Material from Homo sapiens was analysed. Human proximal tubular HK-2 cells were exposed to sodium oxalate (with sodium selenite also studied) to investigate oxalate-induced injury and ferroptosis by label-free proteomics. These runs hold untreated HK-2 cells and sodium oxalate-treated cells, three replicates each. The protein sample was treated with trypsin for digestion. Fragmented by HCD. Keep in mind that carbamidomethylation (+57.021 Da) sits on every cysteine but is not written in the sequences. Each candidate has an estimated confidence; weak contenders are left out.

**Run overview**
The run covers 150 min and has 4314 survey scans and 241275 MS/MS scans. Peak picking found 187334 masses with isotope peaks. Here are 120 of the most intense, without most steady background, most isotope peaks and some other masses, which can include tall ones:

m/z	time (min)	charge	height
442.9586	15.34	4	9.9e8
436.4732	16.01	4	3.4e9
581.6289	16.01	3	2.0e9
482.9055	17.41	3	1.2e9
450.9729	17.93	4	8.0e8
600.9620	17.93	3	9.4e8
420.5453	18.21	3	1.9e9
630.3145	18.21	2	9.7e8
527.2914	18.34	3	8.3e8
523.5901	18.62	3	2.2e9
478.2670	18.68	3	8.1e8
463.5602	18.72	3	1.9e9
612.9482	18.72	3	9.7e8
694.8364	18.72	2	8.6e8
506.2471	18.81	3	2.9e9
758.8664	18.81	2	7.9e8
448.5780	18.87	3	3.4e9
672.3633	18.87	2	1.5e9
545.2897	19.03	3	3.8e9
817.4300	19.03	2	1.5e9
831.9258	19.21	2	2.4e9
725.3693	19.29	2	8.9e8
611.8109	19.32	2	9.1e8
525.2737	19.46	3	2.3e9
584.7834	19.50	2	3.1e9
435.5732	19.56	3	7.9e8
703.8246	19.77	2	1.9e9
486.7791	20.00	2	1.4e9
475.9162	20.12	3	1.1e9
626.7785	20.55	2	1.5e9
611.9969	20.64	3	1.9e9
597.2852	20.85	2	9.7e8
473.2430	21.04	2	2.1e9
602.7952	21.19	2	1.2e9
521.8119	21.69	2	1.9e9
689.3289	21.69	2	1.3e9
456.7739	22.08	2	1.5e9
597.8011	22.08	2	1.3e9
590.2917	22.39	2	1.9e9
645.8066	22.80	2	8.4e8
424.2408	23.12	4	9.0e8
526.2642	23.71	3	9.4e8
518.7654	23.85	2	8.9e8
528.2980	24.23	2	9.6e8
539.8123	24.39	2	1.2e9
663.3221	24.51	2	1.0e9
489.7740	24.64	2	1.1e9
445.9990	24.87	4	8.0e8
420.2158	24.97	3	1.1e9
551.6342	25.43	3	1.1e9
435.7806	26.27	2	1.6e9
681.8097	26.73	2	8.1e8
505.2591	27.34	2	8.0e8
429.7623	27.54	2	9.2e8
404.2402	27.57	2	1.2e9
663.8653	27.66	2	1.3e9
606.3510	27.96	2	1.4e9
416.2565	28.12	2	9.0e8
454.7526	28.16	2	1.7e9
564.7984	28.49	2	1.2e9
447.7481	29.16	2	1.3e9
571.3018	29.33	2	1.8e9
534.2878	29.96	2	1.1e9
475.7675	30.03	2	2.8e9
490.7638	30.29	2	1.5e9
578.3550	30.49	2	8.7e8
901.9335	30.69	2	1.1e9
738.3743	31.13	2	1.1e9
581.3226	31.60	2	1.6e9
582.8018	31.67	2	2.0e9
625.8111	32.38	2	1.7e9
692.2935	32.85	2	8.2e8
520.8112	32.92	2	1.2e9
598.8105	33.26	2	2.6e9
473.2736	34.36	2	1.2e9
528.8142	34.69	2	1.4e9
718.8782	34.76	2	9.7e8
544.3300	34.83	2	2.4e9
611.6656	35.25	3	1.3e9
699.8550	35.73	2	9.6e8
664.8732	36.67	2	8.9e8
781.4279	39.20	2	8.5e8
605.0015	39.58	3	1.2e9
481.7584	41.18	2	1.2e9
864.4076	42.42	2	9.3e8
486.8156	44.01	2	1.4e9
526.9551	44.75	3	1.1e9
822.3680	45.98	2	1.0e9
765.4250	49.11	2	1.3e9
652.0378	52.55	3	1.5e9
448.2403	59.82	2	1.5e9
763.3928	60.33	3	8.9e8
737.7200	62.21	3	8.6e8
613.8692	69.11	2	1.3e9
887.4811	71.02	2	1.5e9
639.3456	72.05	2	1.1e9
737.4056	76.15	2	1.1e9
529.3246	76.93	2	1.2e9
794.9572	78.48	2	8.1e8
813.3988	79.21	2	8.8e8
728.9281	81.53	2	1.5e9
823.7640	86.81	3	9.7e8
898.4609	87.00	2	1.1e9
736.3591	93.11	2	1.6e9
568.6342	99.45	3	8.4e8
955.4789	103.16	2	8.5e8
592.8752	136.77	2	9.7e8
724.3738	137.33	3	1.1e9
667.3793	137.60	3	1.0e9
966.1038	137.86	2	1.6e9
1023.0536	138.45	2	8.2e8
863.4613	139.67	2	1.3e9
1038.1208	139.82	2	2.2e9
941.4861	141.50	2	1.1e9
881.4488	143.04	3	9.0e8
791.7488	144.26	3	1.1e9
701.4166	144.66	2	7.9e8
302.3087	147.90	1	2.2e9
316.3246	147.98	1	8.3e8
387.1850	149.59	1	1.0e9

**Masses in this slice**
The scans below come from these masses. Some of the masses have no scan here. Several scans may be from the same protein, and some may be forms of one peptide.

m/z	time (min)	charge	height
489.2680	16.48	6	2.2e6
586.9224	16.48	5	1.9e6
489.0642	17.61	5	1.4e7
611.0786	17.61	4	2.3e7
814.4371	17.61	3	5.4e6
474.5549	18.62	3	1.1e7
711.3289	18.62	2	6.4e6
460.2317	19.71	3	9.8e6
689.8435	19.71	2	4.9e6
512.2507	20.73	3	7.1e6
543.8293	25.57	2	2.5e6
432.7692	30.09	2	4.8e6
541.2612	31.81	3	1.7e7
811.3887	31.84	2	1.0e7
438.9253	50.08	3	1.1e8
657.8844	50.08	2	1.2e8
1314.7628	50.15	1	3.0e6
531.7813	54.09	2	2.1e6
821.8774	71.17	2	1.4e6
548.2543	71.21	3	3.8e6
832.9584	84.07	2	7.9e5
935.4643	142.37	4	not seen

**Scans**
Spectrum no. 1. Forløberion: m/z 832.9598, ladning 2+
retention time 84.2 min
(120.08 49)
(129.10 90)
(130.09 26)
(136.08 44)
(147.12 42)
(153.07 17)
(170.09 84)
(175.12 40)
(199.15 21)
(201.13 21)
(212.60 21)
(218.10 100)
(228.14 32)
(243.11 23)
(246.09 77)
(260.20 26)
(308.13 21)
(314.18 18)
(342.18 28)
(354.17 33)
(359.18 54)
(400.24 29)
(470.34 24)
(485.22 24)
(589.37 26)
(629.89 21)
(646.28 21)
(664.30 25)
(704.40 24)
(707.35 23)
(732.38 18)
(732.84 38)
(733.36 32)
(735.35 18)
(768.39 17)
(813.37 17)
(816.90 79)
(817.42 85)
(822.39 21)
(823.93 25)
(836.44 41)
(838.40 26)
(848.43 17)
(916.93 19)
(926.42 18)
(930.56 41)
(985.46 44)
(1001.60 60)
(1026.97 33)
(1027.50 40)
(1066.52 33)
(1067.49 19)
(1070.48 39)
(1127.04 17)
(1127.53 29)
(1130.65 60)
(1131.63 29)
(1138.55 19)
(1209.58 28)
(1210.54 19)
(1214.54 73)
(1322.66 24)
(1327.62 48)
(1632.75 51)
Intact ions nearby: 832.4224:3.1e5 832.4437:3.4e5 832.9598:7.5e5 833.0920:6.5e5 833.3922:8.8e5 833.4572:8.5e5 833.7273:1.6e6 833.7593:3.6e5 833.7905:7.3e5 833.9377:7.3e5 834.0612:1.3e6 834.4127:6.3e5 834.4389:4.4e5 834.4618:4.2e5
Suggested sequence: FGSDKEAILDIITSR, probability 0.99
Peak identities:
- 175.12: y1
- 589.37: y5
- 704.40: y6
- 930.56: y8
- 1001.60: y9
- 1130.65: y10
- 629.89: y11²⁺
- 664.30: b6
- 735.35: b7
- 848.43: b8
- 400.24: y7-H2O²⁺
- 646.28: b6-H2O
- 823.93: prec-H2O²⁺
- 120.08: immonium F

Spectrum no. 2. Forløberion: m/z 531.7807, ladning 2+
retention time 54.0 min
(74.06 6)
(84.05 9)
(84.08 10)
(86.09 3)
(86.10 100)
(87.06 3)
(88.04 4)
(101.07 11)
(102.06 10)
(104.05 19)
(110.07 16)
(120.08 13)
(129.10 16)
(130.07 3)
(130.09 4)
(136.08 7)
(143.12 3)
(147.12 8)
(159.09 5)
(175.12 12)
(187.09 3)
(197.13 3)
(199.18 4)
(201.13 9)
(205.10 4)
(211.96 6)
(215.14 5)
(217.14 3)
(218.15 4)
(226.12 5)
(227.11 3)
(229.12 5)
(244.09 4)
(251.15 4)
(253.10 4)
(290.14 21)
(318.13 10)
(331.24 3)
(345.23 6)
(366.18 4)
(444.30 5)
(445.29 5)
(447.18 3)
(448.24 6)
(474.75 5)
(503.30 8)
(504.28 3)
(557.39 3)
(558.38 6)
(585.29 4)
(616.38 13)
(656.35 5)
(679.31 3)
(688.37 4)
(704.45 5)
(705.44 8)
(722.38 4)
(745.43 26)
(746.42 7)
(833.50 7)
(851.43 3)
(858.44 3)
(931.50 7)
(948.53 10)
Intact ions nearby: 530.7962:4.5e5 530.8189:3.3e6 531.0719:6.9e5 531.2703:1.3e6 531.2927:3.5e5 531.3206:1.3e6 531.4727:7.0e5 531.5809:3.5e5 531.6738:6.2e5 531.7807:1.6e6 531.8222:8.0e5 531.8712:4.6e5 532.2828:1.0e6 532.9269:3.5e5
Suggested sequence: MWELSAVAR, probability 0.99
Peak identities:
- 175.12: y1
- 345.23: y3
- 503.30: y5
- 616.38: y6
- 745.43: y7
- 931.50: y8
- 318.13: b2
- 447.18: b3
- 290.14: a2
- 201.13: int. LS
- 84.05: immonium E-H2O
- 86.10: immonium L/I
- 102.06: immonium E
- 104.05: immonium M
- 159.09: immonium W

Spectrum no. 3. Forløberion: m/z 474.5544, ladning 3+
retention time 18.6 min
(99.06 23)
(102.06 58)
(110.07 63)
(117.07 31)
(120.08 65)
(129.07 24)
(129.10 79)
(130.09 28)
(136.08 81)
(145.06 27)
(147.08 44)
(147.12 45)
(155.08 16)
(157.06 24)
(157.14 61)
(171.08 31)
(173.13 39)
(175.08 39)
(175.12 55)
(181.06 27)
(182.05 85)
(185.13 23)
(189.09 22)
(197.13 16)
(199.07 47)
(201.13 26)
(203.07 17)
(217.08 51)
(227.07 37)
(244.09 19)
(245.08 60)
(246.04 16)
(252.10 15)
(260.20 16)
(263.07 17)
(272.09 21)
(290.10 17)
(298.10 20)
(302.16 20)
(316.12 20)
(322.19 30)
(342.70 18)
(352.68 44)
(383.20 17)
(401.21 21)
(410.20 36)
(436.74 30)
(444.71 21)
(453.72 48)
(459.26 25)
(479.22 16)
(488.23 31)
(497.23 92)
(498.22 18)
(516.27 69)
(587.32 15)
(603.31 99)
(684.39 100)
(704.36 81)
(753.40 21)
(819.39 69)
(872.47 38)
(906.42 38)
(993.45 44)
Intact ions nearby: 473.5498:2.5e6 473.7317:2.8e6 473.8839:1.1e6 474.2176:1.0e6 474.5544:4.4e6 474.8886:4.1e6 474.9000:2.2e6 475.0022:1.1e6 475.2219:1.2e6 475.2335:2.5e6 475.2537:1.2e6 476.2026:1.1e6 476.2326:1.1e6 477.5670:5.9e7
Suggested sequence: EDALSSDTSGHFR, probability 0.99
Peak identities:
- 175.12: y1
- 322.19: y2
- 459.26: y3
- 516.27: y4
- 603.31: y5
- 302.16: y5²⁺
- 704.36: y6
- 352.68: y6²⁺
- 819.39: y7
- 410.20: y7²⁺
- 906.42: y8
- 453.72: y8²⁺
- 993.45: y9
- 497.23: y9²⁺
- 245.08: b2
- 316.12: b3
- 444.71: y8-H2O²⁺
- 488.23: y9-H2O²⁺
- 227.07: b2-H2O
- 298.10: b3-H2O
- 498.22: b5-H2O
- 102.06: a1
- 217.08: a2
- 117.07: int. SG-CO
- 145.06: int. SG
- 147.08: int. SS-CO
- 157.06: int. SS-H2O
- 157.14: int. AL-CO
- 171.08: int. TS-H2O
- 173.13: int. LS-CO
- 175.08: int. SS
- 185.13: int. AL
- 189.09: int. TS
- 201.13: int. LS
- 203.07: int. SD
- 110.07: immonium H
- 120.08: immonium F

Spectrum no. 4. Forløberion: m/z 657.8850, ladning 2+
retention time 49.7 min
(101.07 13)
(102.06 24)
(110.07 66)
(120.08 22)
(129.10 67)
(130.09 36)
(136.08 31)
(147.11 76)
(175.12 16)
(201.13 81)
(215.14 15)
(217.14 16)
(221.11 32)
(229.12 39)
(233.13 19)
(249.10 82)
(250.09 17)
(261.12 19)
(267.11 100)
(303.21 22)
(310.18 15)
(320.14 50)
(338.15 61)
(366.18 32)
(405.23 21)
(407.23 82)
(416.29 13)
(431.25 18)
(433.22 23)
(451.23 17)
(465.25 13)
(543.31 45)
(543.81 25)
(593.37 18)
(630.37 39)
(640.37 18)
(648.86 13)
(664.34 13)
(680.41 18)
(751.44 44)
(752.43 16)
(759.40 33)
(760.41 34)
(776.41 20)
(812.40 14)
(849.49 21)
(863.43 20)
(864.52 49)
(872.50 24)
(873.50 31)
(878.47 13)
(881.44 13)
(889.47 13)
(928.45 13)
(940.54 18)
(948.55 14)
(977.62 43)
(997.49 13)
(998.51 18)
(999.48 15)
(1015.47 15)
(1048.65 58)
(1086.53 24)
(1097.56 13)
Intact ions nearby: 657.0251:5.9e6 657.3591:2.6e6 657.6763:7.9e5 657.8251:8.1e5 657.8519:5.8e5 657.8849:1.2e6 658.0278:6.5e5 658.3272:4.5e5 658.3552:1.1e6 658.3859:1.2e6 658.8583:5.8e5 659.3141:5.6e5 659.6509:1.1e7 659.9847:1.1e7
Suggested sequence: EHALLAYTLGVK, probability 0.99
Peak identities:
- 147.11: y1
- 303.21: y3
- 416.29: y4
- 680.41: y6
- 751.44: y7
- 864.52: y8
- 977.62: y9
- 1048.65: y10
- 267.11: b2
- 338.15: b3
- 451.23: b4
- 129.10: y1-H2O
- 130.09: y1-NH3
- 249.10: b2-H2O
- 320.14: b3-H2O
- 433.22: b4-H2O
- 102.06: a1
- 215.14: int. TL
- 110.07: immonium H
- 136.08: immonium Y

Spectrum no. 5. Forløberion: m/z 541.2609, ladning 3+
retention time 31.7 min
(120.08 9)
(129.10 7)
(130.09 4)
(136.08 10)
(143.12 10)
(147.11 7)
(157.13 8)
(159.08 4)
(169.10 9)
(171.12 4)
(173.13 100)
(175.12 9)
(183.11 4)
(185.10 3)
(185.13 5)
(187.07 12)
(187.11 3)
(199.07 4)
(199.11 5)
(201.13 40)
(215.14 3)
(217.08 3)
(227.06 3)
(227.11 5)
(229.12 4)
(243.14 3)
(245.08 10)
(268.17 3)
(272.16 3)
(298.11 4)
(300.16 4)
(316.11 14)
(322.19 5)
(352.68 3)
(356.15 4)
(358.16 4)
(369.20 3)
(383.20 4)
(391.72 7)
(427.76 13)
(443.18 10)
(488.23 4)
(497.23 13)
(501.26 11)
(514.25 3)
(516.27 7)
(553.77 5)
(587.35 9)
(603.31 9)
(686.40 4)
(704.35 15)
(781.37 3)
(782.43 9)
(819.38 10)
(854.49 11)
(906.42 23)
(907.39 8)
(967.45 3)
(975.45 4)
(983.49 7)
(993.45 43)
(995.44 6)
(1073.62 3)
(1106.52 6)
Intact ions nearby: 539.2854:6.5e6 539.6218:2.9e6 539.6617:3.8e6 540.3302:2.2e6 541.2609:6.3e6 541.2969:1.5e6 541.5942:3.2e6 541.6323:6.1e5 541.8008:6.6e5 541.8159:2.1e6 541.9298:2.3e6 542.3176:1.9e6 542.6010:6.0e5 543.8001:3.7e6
Relative to scan 3, the neutral mass is about 200.12 Da heavier. Shared peaks include that scan's y4, y5, y6, y6²⁺, y7, y8, y9 and y9²⁺. Shifted by that mass, divided by the ion's charge: scan 3's y8²⁺ to 553.77 (y10²⁺ here).
Suggested sequence: SLEDALSSDTSGHFR, probability 0.99
Peak identities:
- 175.12: y1
- 322.19: y2
- 516.27: y4
- 603.31: y5
- 704.35: y6
- 352.68: y6²⁺
- 819.38: y7
- 906.42: y8
- 993.45: y9
- 497.23: y9²⁺
- 1106.52: y10
- 553.77: y10²⁺
- 201.13: b2
- 975.45: y9-H2O
- 488.23: y9-H2O²⁺
- 183.11: b2-H2O
- 173.13: a2
- 157.13: int. AL-CO
- 159.08: int. DA-CO
- 185.13: int. AL
- 187.07: int. DA
- 199.07: int. DT-H2O
- 215.14: int. LE-CO
- 217.08: int. DT
- 243.14: int. LE
- 245.08: int. ED
- 272.16: int. ALS
- 300.16: int. DAL
- 358.16: int. LED
- 120.08: immonium F

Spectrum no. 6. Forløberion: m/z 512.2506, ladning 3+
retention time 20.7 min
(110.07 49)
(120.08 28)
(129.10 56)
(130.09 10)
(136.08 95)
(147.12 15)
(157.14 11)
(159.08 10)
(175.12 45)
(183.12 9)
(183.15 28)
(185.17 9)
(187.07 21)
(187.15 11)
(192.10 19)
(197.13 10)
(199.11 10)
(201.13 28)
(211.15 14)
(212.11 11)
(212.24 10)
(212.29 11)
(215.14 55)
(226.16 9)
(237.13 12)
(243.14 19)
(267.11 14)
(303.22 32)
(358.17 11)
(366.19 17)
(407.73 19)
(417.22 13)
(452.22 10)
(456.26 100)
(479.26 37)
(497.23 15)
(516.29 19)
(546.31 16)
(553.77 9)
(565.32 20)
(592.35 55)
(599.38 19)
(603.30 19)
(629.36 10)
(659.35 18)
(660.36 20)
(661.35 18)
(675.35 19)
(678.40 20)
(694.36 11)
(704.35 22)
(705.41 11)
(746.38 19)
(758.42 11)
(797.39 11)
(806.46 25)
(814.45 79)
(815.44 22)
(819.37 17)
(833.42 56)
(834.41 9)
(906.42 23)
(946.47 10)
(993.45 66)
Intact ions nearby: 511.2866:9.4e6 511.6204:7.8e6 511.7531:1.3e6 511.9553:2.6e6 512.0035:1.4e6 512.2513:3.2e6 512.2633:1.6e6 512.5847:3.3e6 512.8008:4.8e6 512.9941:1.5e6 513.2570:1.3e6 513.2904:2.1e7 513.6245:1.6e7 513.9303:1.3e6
Against scan 5, the neutral mass is about 87.03 Da lighter. Shared peaks include that scan's y1, y5, y6, y7, y8, y9, y9²⁺ and y10²⁺.
Suggested sequence: LEDALSSDTSGHFR, probability 0.99
Peak identities:
- 175.12: y1
- 603.30: y5
- 704.35: y6
- 819.37: y7
- 906.42: y8
- 993.45: y9
- 497.23: y9²⁺
- 553.77: y10²⁺
- 243.14: b2
- 358.17: b3
- 215.14: a2
- 110.07: immonium H
- 120.08: immonium F

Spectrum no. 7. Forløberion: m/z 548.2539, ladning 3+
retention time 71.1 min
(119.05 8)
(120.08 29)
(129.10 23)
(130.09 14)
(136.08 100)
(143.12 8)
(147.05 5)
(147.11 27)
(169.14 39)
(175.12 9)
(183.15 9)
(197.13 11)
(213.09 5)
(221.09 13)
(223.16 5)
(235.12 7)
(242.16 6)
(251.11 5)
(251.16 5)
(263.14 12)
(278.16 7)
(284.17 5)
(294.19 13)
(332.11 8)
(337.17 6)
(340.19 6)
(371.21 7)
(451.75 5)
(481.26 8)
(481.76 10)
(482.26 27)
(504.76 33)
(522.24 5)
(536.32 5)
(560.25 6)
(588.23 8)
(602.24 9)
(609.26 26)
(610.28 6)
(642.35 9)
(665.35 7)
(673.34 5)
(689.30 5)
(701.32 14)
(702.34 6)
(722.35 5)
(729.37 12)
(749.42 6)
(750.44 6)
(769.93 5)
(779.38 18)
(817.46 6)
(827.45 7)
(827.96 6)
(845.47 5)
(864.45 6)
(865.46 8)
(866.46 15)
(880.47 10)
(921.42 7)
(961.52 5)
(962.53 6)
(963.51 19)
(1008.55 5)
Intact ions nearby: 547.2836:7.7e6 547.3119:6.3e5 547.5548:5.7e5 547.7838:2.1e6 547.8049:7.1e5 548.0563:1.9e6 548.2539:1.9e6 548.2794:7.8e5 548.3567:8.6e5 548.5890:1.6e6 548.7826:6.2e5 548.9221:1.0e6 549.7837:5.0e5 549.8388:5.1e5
Suggested sequence: GMDHFLYGLSDEMK, probability 0.90
Peak identities:
- 147.11: y1
- 278.16: y2
- 609.26: y5
- 722.35: y6
- 779.38: y7
- 588.23: b5
- 701.32: b6
- 129.10: y1-H2O
- 130.09: y1-NH3
- 332.11: int. SDE
- 120.08: immonium F
- 136.08: immonium Y

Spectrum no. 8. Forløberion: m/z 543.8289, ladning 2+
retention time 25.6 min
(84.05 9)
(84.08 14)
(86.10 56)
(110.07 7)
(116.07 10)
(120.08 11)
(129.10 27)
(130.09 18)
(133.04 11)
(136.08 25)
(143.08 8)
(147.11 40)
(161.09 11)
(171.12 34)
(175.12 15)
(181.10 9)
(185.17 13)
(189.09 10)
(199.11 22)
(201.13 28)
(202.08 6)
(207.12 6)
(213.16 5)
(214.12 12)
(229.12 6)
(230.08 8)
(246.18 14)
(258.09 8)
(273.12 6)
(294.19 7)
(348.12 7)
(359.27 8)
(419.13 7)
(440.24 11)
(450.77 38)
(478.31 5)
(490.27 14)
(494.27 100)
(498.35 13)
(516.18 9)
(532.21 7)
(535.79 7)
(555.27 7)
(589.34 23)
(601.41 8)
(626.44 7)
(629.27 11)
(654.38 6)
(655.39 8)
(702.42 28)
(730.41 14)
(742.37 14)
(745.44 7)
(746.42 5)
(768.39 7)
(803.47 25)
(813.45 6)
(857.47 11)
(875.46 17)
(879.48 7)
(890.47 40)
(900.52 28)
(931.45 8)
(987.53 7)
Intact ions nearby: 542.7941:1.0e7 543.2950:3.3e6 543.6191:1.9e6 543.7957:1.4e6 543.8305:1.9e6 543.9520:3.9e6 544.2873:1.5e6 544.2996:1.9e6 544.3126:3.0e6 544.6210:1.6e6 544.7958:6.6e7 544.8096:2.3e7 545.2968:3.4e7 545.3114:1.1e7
Suggested sequence: MTDIKPILR, probability 0.50
Peak identities:
- 175.12: y1
- 498.35: y4
- 626.44: y5
- 348.12: b3
- 84.08: immonium K-NH3
- 86.10: immonium L/I

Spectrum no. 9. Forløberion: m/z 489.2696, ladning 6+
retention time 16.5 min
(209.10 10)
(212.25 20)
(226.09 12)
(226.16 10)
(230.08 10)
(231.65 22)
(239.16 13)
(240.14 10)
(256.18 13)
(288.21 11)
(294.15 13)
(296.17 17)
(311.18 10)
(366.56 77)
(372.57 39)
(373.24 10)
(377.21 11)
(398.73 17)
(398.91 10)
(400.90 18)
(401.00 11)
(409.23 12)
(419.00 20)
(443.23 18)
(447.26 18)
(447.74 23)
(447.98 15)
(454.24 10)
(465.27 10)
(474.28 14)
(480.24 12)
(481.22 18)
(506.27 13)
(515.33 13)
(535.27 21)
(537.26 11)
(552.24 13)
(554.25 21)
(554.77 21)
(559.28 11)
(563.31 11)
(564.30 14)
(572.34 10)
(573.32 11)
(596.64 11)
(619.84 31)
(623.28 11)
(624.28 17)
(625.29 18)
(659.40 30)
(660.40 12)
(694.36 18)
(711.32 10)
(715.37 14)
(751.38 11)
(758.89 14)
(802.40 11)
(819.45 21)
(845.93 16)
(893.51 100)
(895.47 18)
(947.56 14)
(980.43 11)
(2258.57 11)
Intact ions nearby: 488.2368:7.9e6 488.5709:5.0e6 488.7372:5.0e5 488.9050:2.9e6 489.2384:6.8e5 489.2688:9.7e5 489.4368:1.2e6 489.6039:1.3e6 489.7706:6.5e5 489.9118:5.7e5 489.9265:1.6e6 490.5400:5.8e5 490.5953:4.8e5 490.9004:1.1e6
Suggested sequence: VRPHTVEKPVPSSSGGDAHVPHGSQVIR, probability 0.99
Peak identities:
- 288.21: y2
- 515.33: y4
- 398.73: y7²⁺
- 893.51: y8
- 447.26: y8²⁺
- 377.21: y10³⁺
- 400.90: y11³⁺
- 715.37: y14²⁺
- 758.89: y15²⁺
- 506.27: y15³⁺
- 802.40: y16²⁺
- 535.27: y16³⁺
- 845.93: y17²⁺
- 564.30: y17³⁺
- 596.64: y18³⁺
- 256.18: b2
- 296.17: b5²⁺
- 819.45: b7
- 947.56: b8
- 474.28: b8²⁺
- 572.34: b10²⁺
- 239.16: b2-NH3
- 465.27: b8-H2O²⁺
- 230.08: int. GGD

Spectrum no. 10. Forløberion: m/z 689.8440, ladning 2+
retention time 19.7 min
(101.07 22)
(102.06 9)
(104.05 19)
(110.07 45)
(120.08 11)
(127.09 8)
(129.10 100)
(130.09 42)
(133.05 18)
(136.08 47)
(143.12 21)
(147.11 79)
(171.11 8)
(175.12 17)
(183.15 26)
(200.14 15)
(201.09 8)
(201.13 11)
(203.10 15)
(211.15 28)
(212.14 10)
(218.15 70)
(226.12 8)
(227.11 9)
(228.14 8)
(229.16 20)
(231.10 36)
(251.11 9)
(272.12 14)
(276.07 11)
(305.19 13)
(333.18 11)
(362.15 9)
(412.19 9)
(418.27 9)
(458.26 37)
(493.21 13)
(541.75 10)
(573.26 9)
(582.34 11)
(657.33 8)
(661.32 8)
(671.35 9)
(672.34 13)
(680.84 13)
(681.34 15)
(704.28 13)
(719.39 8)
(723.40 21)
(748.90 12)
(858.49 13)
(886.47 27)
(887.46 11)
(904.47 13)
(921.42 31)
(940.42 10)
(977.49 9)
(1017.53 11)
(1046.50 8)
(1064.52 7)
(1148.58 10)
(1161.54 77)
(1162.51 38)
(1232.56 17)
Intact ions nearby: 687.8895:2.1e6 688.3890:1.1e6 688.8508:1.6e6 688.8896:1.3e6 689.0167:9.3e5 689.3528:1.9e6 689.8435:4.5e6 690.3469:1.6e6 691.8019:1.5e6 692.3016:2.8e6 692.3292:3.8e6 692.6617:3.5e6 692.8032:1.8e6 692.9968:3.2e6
Suggested sequence: GLMRPPAYCDAK, probability 0.99
Peak identities:
- 147.11: y1
- 218.15: y2
- 333.18: y3
- 493.21: y4
- 921.42: y8
- 661.32: y11²⁺
- 171.11: b2
- 458.26: b4
- 723.40: b7
- 886.47: b8
- 1046.50: b9
- 1161.54: b10
- 1232.56: b11
- 129.10: y1-H2O
- 130.09: y1-NH3
- 200.14: y2-H2O
- 201.13: y2-NH3
- 143.12: a2
- 680.84: prec-H2O²⁺
- 681.34: prec-NH3²⁺
- 276.07: int. CD
- 704.28: int. PPAYCD
- 104.05: immonium M
- 133.05: immonium C(cam)
- 136.08: immonium Y

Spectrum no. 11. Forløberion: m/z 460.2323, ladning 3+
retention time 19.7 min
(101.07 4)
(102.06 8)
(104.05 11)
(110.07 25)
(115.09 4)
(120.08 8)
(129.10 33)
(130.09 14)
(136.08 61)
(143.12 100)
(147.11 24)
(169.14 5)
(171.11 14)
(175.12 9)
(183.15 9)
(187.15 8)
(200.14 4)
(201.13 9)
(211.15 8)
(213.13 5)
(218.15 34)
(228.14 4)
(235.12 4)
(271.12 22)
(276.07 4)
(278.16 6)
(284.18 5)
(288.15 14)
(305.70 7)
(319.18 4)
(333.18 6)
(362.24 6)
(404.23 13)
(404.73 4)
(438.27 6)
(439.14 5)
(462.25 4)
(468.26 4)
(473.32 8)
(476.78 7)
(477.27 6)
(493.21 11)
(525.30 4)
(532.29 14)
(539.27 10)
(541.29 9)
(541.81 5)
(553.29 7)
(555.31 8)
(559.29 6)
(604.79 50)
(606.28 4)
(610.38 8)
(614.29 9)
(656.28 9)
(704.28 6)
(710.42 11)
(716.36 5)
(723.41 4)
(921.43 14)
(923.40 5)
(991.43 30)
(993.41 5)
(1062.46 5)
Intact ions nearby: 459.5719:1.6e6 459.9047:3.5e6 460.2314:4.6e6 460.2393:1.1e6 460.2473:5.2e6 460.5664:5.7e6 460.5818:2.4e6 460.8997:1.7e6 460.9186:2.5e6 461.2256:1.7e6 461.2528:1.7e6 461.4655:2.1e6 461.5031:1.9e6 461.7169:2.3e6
Same neutral mass as scan 10, in a different charge state and at about the same time. The peaks in common include that scan's b2, b7, y1, y2, y3, y4 and y8.
Suggested sequence: GLMRPPAYCDAK, probability 0.99
Peak identities:
- 147.11: y1
- 218.15: y2
- 333.18: y3
- 493.21: y4
- 656.28: y5
- 921.43: y8
- 539.27: y9²⁺
- 604.79: y10²⁺
- 171.11: b2
- 555.31: b5
- 278.16: b5²⁺
- 723.41: b7
- 129.10: y1-H2O
- 130.09: y1-NH3
- 200.14: y2-H2O
- 201.13: y2-NH3
- 143.12: a2
- 276.07: int. CD
- 288.15: int. MR
- 439.14: int. YCD
- 104.05: immonium M
- 136.08: immonium Y

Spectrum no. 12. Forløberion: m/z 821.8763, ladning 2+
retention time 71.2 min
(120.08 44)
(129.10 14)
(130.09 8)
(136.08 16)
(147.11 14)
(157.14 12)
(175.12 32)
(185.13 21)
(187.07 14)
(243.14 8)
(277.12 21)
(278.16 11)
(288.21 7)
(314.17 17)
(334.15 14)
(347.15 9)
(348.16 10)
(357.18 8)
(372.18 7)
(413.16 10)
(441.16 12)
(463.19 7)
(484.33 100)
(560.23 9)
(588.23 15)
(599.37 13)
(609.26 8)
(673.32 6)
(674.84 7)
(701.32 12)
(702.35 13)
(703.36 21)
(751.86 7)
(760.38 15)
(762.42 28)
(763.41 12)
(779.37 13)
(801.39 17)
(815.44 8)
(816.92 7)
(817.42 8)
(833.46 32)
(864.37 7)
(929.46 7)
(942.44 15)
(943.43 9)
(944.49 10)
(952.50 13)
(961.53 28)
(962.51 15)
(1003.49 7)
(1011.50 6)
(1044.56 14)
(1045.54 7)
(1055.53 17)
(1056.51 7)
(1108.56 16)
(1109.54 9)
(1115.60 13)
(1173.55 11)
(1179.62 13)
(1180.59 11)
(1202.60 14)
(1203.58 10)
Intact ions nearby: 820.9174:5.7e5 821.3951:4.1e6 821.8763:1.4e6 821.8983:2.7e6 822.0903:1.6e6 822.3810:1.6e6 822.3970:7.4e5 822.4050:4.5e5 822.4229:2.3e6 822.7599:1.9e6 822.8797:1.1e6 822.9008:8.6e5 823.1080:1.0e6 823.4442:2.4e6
Same neutral mass as scan 7, in a different charge state and at about the same time. Recurring here: scan 7's b5, b6, y1, y5 and y7.
Suggested sequence: GMDHFLYGLSDEMK, probability 0.90
Peak identities:
- 147.11: y1
- 609.26: y5
- 779.37: y7
- 942.44: y8
- 1055.53: y9
- 1202.60: y10
- 441.16: b4
- 588.23: b5
- 701.32: b6
- 129.10: y1-H2O
- 130.09: y1-NH3
- 413.16: a4
- 560.23: a5
- 673.32: a6
- 120.08: immonium F
- 136.08: immonium Y

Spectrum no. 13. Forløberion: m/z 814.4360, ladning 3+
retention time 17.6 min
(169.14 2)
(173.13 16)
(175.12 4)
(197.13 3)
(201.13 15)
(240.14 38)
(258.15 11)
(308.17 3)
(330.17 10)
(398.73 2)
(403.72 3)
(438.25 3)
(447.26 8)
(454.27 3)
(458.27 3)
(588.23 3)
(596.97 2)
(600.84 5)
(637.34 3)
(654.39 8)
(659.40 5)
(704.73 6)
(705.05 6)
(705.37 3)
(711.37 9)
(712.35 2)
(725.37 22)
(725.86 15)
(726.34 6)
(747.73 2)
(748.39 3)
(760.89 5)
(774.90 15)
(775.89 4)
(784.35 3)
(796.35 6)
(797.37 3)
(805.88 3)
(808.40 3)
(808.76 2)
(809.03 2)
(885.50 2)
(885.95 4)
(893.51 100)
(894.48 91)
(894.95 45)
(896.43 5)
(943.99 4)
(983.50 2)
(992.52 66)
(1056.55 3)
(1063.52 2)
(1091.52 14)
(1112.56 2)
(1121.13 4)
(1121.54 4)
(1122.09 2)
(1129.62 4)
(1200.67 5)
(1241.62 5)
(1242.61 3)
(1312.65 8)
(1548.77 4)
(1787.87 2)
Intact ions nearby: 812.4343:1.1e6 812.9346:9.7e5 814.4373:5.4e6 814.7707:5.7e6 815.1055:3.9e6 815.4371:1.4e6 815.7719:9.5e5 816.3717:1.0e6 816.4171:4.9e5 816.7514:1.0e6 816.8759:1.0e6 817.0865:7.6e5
Against scan 9, this peptide measures about 489.29 Da lighter. Shared peaks include that scan's y7²⁺, y8 and y8²⁺. Moved by the same mass: scan 9's b7 to 330.17 (b3 here), b8 to 458.27 (b4 here).
Suggested sequence: TVEKPVPSSSGGDAHVPHGSQVIR, probability 0.90
Peak identities:
- 175.12: y1
- 398.73: y7²⁺
- 893.51: y8
- 447.26: y8²⁺
- 1129.62: y10
- 1200.67: y11
- 600.84: y11²⁺
- 1787.87: y18
- 943.99: y19²⁺
- 992.52: y20²⁺
- 1056.55: y21²⁺
- 747.73: y22³⁺
- 201.13: b2
- 330.17: b3
- 458.27: b4
- 654.39: b6
- 1241.62: b13
- 1312.65: b14
- 725.37: b15²⁺
- 1548.77: b16
- 774.90: b16²⁺
- 438.25: y8-H2O²⁺
- 885.95: y18-NH3²⁺
- 983.50: y20-H2O²⁺
- 1112.56: y22-NH3²⁺
- 173.13: a2
- 808.76: prec-NH3³⁺
- 169.14: int. PV-CO
- 197.13: int. PV
- 240.14: int. EK-H2O
- 258.15: int. EK
- 308.17: int. AHV
- 454.27: int. VEKP

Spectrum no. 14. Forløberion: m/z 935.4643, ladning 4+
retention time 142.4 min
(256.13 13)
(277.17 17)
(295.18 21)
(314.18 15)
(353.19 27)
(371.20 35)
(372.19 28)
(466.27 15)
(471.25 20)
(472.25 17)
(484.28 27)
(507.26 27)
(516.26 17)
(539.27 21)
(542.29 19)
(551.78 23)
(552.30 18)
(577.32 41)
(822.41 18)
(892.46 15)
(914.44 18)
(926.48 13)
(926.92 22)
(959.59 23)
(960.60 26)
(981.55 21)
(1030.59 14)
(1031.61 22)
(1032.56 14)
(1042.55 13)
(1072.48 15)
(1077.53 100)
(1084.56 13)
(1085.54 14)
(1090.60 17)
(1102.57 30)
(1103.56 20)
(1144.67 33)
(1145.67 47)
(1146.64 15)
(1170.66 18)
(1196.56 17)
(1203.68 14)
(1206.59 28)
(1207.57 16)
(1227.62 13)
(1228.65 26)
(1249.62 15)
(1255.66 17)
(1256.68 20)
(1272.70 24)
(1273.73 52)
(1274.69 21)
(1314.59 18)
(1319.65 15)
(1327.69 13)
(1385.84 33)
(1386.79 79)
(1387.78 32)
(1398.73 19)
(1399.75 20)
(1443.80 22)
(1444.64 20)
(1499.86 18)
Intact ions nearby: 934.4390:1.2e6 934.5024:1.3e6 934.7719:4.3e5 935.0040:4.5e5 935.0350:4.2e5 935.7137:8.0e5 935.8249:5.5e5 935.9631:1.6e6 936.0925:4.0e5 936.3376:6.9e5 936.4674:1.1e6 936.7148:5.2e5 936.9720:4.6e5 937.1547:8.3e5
Suggested sequence: K(carb)IGYNPDTVAFVPISGWNGDNMLEPSANMPWFK, probability 0.35
Peak identities:
- 577.32: y4
- 822.41: y6
- 1077.53: y9
- 539.27: y9²⁺
- 1206.59: y10
- 1319.65: y11
- 516.26: b9²⁺
- 1102.57: b10
- 551.78: b10²⁺
- 1249.62: b11
- 914.44: b8-H2O
- 507.26: b9-H2O²⁺
- 1084.56: b10-H2O
- 1085.54: b10-NH3

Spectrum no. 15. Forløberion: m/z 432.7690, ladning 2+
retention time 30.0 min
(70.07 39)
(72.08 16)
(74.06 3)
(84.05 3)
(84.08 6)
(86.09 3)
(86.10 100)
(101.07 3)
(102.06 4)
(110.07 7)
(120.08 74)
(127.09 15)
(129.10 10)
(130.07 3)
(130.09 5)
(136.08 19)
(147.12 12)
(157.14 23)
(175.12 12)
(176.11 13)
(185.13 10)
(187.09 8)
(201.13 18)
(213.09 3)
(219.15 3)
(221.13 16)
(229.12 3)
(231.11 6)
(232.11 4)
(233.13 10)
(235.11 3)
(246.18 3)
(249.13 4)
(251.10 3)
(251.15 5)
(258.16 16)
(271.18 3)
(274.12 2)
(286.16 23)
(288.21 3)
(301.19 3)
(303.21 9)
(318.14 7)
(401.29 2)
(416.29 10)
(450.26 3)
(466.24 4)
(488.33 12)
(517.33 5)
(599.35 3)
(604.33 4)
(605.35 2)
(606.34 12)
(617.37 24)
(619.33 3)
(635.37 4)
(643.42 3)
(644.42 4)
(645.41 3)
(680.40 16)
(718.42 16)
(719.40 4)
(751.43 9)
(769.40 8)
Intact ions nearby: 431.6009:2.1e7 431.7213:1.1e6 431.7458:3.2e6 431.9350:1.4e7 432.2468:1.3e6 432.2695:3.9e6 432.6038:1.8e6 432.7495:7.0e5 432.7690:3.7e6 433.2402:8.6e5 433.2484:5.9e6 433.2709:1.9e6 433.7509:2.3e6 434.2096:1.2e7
Against scan 4, this peptide measures about 450.23 Da lighter. Shared peaks include that scan's y1, y3, y4, y6 and y7.
Suggested sequence: LAYTLGVK, probability 0.99
Peak identities:
- 147.12: y1
- 246.18: y2
- 303.21: y3
- 416.29: y4
- 517.33: y5
- 680.40: y6
- 751.43: y7
- 185.13: b2
- 718.42: b7
- 129.10: y1-H2O
- 130.09: y1-NH3
- 157.14: a2
- 72.08: immonium V
- 74.06: immonium T
- 84.08: immonium K-NH3
- 86.10: immonium L/I
- 136.08: immonium Y

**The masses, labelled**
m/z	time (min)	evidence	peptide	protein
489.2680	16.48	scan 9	VRPHTVEKPVPSSSGGDAHVPHGSQVIR	PITRM1
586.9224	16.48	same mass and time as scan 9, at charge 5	VRPHTVEKPVPSSSGGDAHVPHGSQVIR	PITRM1
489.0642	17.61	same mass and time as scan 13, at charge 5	TVEKPVPSSSGGDAHVPHGSQVIR	PITRM1
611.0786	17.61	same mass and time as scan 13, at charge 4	TVEKPVPSSSGGDAHVPHGSQVIR	PITRM1
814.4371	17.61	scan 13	TVEKPVPSSSGGDAHVPHGSQVIR	PITRM1
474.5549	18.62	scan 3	EDALSSDTSGHFR	ANXA6
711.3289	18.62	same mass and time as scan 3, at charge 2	EDALSSDTSGHFR	ANXA6
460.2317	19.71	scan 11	GLMRPPAYCDAK	ANXA6
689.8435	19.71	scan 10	GLMRPPAYCDAK	ANXA6
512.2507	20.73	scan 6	LEDALSSDTSGHFR	ANXA6
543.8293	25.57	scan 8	MTDIKPILR (uncertain)	PITRM1, if the peptide is right
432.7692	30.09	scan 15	LAYTLGVK	EEF1A1 (or a close relative)
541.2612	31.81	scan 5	SLEDALSSDTSGHFR	ANXA6
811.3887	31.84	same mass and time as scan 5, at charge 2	SLEDALSSDTSGHFR	ANXA6
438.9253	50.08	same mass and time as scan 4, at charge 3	EHALLAYTLGVK	EEF1A1 (or a close relative)
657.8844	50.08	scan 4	EHALLAYTLGVK	EEF1A1 (or a close relative)
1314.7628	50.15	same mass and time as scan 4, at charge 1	EHALLAYTLGVK	EEF1A1 (or a close relative)
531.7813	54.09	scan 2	MWELSAVAR	ANXA6
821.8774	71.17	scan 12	GMDHFLYGLSDEMK	PITRM1
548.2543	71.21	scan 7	GMDHFLYGLSDEMK	PITRM1
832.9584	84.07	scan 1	FGSDKEAILDIITSR	ANXA6
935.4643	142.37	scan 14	K(carb)IGYNPDTVAFVPISGWNGDNMLEPSANMPWFK (only a guess)	EEF1A1 (or a close relative), if the peptide is right

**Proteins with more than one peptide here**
- Scans 1, 2, 3, 5, 6, 10 and 11: 6 peptides of Annexin A6 (ANXA6, P08133). These scans cover residues 36-50, 88-99, 342-350 and 484-498 of its 673 residues.
- Scans 4 and 15: 2 peptides of Elongation factor 1-alpha 1 (EEF1A1, P68104). These scans cover residues 135-146 of its 462 residues. Each could also come from a close relative. Scan 14 may belong here too.
- Scans 7, 9, 12 and 13: 3 peptides of Presequence protease, mitochondrial (PITRM1, Q5JRX3). These scans cover residues 813-840 and 973-986 of its 1037 residues. Scan 8 may belong here too.